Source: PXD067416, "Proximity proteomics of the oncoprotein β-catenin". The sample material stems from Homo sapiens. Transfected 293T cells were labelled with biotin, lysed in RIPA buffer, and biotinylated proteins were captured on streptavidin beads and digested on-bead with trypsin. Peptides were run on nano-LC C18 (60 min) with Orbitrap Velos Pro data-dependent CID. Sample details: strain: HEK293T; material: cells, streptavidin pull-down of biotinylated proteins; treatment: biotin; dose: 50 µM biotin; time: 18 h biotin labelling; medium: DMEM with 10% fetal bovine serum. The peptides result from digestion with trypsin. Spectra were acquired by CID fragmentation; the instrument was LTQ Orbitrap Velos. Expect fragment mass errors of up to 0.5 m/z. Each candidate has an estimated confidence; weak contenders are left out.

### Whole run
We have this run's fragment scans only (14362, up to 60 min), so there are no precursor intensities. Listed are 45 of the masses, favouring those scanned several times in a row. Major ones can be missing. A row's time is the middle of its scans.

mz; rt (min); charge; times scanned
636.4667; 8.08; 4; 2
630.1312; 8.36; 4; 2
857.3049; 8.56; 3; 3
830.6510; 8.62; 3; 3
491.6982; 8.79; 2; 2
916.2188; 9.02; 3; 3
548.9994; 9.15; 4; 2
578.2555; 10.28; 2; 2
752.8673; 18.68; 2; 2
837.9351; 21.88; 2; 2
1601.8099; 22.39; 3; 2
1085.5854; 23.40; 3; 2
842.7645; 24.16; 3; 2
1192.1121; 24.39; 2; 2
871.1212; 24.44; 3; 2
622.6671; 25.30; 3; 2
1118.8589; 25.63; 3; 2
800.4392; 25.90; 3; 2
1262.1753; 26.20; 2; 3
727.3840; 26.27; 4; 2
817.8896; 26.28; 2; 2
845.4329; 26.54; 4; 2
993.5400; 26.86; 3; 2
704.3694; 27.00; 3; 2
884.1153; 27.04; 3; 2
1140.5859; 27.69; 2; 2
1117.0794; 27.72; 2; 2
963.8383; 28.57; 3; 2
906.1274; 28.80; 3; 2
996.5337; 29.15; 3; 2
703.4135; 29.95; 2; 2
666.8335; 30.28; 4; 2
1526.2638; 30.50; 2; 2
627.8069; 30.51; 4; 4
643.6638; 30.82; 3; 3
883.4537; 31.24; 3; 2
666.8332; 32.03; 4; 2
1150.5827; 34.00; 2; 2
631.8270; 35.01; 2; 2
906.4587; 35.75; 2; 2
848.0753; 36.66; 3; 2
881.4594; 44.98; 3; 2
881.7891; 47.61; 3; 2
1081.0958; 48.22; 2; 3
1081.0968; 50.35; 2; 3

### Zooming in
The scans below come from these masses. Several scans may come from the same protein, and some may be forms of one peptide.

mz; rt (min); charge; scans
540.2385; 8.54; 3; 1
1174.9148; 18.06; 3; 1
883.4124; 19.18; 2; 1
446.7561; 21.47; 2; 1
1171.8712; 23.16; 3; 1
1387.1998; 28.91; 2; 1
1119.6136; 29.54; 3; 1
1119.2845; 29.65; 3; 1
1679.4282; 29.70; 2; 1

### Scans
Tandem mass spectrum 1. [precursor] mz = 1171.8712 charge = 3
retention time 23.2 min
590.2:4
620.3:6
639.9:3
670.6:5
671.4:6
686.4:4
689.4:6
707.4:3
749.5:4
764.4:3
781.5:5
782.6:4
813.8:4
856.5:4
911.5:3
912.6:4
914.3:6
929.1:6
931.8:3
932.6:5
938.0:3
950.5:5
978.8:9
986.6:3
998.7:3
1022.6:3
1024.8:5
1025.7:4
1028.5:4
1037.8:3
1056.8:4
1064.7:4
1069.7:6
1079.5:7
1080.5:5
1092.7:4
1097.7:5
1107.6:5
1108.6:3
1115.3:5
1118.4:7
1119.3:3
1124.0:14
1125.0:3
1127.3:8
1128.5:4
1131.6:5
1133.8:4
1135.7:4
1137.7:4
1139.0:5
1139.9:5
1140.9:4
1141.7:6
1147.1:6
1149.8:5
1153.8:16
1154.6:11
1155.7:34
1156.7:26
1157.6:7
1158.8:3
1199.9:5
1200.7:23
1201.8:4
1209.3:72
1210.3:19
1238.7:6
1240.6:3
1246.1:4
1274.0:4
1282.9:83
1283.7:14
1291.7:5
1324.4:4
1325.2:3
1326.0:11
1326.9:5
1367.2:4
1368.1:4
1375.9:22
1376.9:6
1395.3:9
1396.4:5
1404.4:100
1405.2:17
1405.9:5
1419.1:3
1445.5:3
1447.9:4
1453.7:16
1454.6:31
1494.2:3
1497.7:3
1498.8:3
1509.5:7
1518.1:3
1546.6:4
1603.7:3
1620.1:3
Interpretation: GSYN(deam)GQVGWFPSNYVTEEGDSPLGDHVGSLSEK - low, 60% / GSYNGQ(deam)VGWFPSNYVTEEGDSPLGDHVGSLSEK - very low, 35%
The doubt is over which residue is modified.
Explained peaks, assuming the first: y6+ = 620.3, y8+ = 856.5, y11+ = 1141.7, y12+ = 1238.7, y13+ = 1326.0, y15+ = 1497.7, y19++ = 978.8, y23++ = 1209.3, y24++ = 1282.9, y25++ = 1375.9, y26++ = 1404.4, y27++ = 1453.7, y31+++ = 1124.0, b8+ = 764.4, b9+ = 950.5, y26-H2O++ or b13+ = 1395.3, y13+ iso1 = 1326.9, y15+ iso1 = 1498.8

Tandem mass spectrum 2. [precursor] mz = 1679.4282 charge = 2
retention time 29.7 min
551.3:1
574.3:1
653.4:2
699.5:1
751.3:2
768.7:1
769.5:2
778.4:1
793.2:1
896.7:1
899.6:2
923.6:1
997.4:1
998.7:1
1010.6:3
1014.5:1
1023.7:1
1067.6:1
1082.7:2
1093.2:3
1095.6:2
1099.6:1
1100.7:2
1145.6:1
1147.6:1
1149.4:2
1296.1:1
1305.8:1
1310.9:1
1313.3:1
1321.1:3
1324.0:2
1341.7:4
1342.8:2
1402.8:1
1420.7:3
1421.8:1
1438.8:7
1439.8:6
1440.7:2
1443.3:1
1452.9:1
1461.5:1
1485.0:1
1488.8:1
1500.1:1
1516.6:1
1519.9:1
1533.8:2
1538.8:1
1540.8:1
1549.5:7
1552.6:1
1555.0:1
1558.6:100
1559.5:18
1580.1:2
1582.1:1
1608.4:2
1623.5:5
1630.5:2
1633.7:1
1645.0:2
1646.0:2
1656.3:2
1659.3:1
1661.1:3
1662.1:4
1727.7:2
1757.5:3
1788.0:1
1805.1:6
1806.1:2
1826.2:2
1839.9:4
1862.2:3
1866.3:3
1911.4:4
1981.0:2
Interpretation: LQPPSGTELSPFSPIQPPAAITQVMLLANPLK isolated at M+2 - medium, 80%
Explained peaks: y17+ = 1805.1, b10+ = 1010.6, b13+ = 1341.7, b14+ = 1438.8, b14-H2O+ = 1420.7, b16-H2O+ = 1662.1, b13+ iso1 = 1342.8, b14+ iso1 = 1439.8, y17+ iso1 = 1806.1

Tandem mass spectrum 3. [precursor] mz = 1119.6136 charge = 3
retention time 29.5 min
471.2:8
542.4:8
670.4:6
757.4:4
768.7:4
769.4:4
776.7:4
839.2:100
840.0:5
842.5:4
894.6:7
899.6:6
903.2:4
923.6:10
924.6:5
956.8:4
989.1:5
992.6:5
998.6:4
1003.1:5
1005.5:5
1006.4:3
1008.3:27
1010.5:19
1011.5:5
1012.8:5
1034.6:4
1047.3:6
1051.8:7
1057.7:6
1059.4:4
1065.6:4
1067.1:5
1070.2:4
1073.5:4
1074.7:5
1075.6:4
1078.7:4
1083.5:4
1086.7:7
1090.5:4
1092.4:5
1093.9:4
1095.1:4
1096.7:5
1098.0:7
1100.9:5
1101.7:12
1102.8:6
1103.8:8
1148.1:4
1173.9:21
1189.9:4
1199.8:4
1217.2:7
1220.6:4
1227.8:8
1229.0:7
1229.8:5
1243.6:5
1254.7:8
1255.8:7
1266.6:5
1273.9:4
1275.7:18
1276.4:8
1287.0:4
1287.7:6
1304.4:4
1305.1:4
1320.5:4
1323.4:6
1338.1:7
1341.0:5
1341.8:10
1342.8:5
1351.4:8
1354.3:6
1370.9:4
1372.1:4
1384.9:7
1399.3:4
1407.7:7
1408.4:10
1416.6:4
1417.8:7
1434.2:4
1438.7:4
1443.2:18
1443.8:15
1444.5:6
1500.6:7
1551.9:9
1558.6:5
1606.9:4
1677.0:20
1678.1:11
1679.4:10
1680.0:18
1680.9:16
Interpretation: LQPPSGTELSPFSPIQPPAAITQVMLLANPLK isolated at M+1 - fairly high, 85% / LQPPSGTELSPFSPIQ(deam)PPAAITQVMLLANPLK - very low, 5%
Explained peaks, assuming the first: y4+ = 471.2, y5+ = 542.4, y7+ = 768.7, y8+ = 899.6, y9+ = 998.6, y11+ = 1227.8, y16+ = 1677.0, y16++ = 839.2, y17++ = 903.2, y19++ = 1008.3, y20++ = 1051.8, y22++ = 1173.9, y23++ = 1217.2, y24++ = 1273.9, b9+ = 923.6, b10+ = 1010.5, b12+ = 1254.7, b13+ = 1341.8, b14+ = 1438.7, b15+ = 1551.9, b16+ = 1680.0, b28++ = 1443.2, b9+ iso1 = 924.6, b10+ iso1 = 1011.5, y11+ iso1 = 1229.0, b12+ iso1 = 1255.8, b13+ iso1 = 1342.8, y16+ iso1 = 1678.1, b16+ iso1 = 1680.9

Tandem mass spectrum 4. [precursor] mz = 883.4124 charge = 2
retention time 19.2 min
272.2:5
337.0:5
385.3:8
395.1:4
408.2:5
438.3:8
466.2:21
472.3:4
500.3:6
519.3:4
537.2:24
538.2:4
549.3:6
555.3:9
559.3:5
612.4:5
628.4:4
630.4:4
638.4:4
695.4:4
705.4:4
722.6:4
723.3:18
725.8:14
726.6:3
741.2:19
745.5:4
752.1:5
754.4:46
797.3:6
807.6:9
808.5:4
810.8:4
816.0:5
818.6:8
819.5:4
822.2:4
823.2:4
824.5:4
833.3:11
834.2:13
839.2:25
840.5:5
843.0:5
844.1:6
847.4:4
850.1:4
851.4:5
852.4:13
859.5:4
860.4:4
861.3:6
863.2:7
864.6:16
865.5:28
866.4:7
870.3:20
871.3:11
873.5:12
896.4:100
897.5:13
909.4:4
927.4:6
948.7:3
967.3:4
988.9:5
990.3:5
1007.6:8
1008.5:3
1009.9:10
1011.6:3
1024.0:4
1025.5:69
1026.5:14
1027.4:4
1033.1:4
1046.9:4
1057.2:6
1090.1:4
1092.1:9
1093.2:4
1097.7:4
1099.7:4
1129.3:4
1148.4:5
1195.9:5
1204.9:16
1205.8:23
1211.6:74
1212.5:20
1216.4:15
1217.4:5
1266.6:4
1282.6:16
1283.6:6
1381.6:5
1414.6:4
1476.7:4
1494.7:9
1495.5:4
Interpretation: EEGPAAWEGPNQDLPR - high, 99%
Explained peaks: y2+ = 272.2, y3+ = 385.3, y4+ = 500.3, y5+ = 628.4, y8+ = 896.4, y9+ = 1025.5, y10+ = 1211.6, y11+ = 1282.6, y13++ = 725.8, y14++ = 754.4, b6+ = 555.3, b7+ = 741.2, b8+ = 870.3, b9+ = 927.4, b12+ = 1266.6, b13+ = 1381.6, b14+ = 1494.7, b4-H2O+ = 395.1, b5-H2O+ = 466.2, b6-H2O+ = 537.2, b7-H2O+ = 723.3, b8-H2O+ = 852.4, b9-H2O+ = 909.4, b14-H2O+ = 1476.7, b8+ iso1 = 871.3, y8+ iso1 = 897.5, y9+ iso1 = 1026.5, y10+ iso1 = 1212.5, y11+ iso1 = 1283.6, b14+ iso1 = 1495.5

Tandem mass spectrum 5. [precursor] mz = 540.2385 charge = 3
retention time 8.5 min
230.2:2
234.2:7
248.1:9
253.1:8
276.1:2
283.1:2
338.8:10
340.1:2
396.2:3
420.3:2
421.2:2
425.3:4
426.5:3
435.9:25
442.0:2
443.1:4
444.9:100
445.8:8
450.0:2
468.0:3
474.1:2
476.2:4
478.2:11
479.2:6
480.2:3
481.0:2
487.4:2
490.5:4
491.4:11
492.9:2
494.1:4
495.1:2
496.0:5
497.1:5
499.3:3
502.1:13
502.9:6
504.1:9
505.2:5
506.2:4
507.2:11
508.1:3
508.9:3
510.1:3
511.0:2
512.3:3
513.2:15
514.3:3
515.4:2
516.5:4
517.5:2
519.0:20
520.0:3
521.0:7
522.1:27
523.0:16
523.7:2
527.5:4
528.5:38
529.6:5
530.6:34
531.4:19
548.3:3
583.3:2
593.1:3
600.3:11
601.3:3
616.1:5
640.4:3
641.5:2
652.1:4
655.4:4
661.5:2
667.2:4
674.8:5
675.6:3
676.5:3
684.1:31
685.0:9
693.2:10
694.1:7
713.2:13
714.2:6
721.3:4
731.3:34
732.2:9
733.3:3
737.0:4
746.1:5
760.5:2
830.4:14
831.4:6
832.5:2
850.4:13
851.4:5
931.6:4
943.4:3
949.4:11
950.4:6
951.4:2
Interpretation: DHSM(ox)EDPDKKGESK - high, 99%
Explained peaks: y2+ = 234.2, y4+ = 420.3, y5+ = 548.3, y6+ = 676.5, y6++ = 338.8, y8++ = 444.9, y12++ = 684.1, b2+ = 253.1, b3+ = 340.1, b5+ = 616.1, b6+ = 731.3, b8+ = 943.4, b10++ = 600.3, b12++ = 693.2, y8-H2O++ = 435.9, b6-H2O+ = 713.2, y9++ or y13+++ = 502.1, b6-H2O+ iso1 = 714.2, b6+ iso1 = 732.2

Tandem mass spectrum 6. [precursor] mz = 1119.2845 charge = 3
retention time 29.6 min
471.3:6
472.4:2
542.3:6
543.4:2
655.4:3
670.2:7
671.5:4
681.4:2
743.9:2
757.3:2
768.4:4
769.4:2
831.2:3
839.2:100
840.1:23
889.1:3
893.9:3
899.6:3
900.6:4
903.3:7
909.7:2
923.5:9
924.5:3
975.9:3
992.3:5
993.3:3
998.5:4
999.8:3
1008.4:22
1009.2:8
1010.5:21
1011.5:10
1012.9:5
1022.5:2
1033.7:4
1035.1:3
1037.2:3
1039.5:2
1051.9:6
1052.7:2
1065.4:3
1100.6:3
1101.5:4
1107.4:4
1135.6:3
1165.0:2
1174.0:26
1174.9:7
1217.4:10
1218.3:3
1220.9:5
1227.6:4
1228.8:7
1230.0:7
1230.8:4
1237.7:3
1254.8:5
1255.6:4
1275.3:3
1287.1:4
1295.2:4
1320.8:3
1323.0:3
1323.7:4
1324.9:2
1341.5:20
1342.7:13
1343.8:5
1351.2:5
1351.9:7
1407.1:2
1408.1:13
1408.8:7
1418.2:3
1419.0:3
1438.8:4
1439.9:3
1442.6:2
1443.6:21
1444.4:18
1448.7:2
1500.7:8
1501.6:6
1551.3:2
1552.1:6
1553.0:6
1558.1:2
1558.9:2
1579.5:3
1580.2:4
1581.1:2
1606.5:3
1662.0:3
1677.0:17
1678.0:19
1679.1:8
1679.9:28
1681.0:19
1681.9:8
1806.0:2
Interpretation: LQPPSGTELSPFSPIQPPAAITQVMLLANPLK - high, 99%
Explained peaks: y4+ = 471.3, y5+ = 542.3, y6+ = 655.4, y7+ = 768.4, y8+ = 899.6, y9+ = 998.5, y11+ = 1227.6, y16+ = 1677.0, y16++ = 839.2, y22++ = 1174.0, y23++ = 1217.4, b7+ = 681.4, b9+ = 923.5, b10+ = 1010.5, b13+ = 1341.5, b14+ = 1438.8, b16+ = 1679.9, b26++ = 1351.2, b27++ = 1408.1, b28++ = 1443.6, y19++ or b20++ = 1008.4, y4+ iso1 = 472.4, y5+ iso1 = 543.4, y7+ iso1 = 769.4, b9+ iso1 = 924.5, b10+ iso1 = 1011.5, b13+ iso1 = 1342.7, b14+ iso1 = 1439.9, y16+ iso1 = 1678.0, b16+ iso1 = 1681.0

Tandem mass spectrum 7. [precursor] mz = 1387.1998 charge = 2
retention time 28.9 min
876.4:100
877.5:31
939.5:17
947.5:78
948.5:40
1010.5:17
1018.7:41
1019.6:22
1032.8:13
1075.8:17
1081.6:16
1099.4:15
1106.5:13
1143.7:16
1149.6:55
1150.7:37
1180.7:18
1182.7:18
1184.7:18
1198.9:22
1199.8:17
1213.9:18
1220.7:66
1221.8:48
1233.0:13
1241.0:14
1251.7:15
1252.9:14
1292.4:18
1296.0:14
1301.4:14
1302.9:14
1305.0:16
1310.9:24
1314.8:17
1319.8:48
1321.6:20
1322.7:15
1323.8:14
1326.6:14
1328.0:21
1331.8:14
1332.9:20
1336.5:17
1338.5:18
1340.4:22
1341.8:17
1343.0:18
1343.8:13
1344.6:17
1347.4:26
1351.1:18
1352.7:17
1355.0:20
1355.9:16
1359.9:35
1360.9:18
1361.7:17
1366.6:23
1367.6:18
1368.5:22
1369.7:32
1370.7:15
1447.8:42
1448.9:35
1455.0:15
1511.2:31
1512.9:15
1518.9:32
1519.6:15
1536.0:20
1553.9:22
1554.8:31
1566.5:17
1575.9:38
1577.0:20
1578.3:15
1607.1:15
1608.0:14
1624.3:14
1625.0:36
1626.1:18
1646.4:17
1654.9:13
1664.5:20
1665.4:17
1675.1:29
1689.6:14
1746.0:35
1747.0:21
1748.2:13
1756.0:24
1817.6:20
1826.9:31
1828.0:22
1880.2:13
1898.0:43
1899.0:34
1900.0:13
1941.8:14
Interpretation: GVVISEEAATAAVQGAVAMAAPMAGLMEK - fairly high, 90%
Explained peaks: y8+ = 876.4, y9+ = 947.5, y10+ = 1018.7, y11+ = 1149.6, y12+ = 1220.7, y13+ = 1319.8, y15+ = 1447.8, y16+ = 1575.9, y17+ = 1675.1, y18+ = 1746.0, b17+ = 1553.9, b18+ = 1625.0, b19+ = 1756.0, b20+ = 1826.9, b21+ = 1898.0, b11-H2O+ = 1010.5, b12-H2O+ = 1081.6, b13-H2O+ = 1180.7, b17-H2O+ = 1536.0, y8+ iso1 = 877.5, y9+ iso1 = 948.5, y10+ iso1 = 1019.6, y11+ iso1 = 1150.7, y12+ iso1 = 1221.8, y15+ iso1 = 1448.9, y16+ iso1 = 1577.0, b18+ iso1 = 1626.1, y18+ iso1 = 1747.0, b20+ iso1 = 1828.0, b21+ iso1 = 1899.0

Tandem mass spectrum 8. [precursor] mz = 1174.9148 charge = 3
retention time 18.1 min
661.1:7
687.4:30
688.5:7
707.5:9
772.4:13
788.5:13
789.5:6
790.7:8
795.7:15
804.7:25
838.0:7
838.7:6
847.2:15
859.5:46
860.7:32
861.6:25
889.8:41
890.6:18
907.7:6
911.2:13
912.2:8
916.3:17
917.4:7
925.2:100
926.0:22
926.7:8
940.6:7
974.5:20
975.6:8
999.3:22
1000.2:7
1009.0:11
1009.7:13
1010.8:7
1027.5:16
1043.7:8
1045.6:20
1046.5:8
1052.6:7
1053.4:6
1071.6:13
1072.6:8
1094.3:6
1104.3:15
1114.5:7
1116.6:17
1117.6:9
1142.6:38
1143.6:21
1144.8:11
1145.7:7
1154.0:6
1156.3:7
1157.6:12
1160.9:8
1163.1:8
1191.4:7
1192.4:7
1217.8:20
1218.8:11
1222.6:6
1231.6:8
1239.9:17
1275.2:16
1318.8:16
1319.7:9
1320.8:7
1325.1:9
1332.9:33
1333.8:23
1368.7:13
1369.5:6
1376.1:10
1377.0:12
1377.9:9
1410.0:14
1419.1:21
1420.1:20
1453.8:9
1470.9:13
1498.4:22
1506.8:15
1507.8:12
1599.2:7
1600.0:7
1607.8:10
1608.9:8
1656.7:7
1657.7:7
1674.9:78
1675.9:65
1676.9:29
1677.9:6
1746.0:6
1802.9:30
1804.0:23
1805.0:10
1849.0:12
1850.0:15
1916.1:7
Interpretation: NVLSDSRPAMAPGSSHLGAPASTTTAADATPSGSLAR - high, 99%
Explained peaks: y7+ = 687.4, y8+ = 788.5, y9+ = 859.5, y10+ = 974.5, y11+ = 1045.6, y12+ = 1116.6, y13+ = 1217.8, y14+ = 1318.8, y16+ = 1506.8, y18++ = 838.0, y19+ = 1746.0, y20+ = 1802.9, y21+ = 1916.1, y26++ = 1191.4, y30++ = 1376.1, b7+ = 772.4, b9+ = 940.6, b10+ = 1071.6, b15+ = 1470.9, b16+ = 1607.8, b16++ = 804.7, b18++ = 889.8, b19+ = 1849.0, b19++ = 925.2, b21++ = 1009.0, b22++ = 1052.6, b26++ = 1239.9, b27++ = 1275.2, b28++ = 1332.9, b12-NH3+ = 1222.6, y22++ or y11-H2O+ = 1027.5, b11+ or y25++ = 1142.6, y18+ or b36++ = 1674.9, y7+ iso1 = 688.5, y9+ iso1 = 860.7, y10+ iso1 = 975.6, y11+ iso1 = 1046.5, b10+ iso1 = 1072.6, y12+ iso1 = 1117.6, y13+ iso1 = 1218.8, y14+ iso1 = 1319.7, y16+ iso1 = 1507.8, b16+ iso1 = 1608.9, y20+ iso1 = 1804.0, b19+ iso1 = 1850.0

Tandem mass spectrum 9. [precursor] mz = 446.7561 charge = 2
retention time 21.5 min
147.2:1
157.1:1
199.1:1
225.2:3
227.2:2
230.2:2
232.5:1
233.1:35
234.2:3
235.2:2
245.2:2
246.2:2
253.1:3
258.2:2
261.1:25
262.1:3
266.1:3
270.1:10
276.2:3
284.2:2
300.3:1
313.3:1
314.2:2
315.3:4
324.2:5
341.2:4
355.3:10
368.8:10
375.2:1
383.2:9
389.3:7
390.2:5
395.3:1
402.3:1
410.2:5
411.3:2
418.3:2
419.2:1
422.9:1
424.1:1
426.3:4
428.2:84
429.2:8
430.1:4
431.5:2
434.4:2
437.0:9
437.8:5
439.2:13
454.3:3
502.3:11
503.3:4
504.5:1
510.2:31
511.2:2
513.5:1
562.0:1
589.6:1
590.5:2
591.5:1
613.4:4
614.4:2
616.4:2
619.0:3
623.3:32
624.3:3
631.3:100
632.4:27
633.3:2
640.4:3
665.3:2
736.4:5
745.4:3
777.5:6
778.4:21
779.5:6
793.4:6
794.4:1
Interpretation: VGIIAWHP - high, 99%
Explained peaks: y2+ = 253.1, y3+ = 439.2, y4+ = 510.2, y5+ = 623.3, y6+ = 736.4, y6++ = 368.8, y7+ = 793.4, b3+ = 270.1, b4+ = 383.2, b5+ = 454.3, b6+ = 640.4, b7+ = 777.5, a4+ = 355.3, a5+ = 426.3, y4+ iso1 = 511.2, y5+ iso1 = 624.3, y7+ iso1 = 794.4

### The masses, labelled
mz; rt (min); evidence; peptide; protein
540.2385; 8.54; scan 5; DHSM(ox)EDPDKKGESK; UBE2O
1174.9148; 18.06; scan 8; NVLSDSRPAMAPGSSHLGAPASTTTAADATPSGSLAR; CORO1B
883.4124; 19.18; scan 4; EEGPAAWEGPNQDLPR; CUEDC2
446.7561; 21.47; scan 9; VGIIAWHP; CORO1B
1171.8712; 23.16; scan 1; GSYN(deam)GQVGWFPSNYVTEEGDSPLGDHVGSLSEK (site uncertain); NCK1
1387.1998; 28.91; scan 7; GVVISEEAATAAVQGAVAMAAPMAGLMEK; UBE2O
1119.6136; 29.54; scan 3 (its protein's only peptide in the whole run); LQPPSGTELSPFSPIQPPAAITQVMLLANPLK isolated at M+1 (modification uncertain); GGA3 (rests on one peptide)
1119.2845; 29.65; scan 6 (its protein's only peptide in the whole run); LQPPSGTELSPFSPIQPPAAITQVMLLANPLK; GGA3 (rests on one peptide)
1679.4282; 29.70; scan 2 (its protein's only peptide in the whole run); LQPPSGTELSPFSPIQPPAAITQVMLLANPLK isolated at M+2 (uncertain); GGA3, if the peptide is right (rests on one peptide)

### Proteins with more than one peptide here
- Scans 5 and 7: 2 peptides of (E3-independent) E2 ubiquitin-conjugating enzyme (UBE2O, Q9C0C9). These scans cover residues 409-422 and 773-801 of its 1292 residues.
- Scans 8 and 9: 2 peptides of Coronin-1B (CORO1B, Q9BR76). These scans cover residues 135-142 and 410-446 of its 489 residues.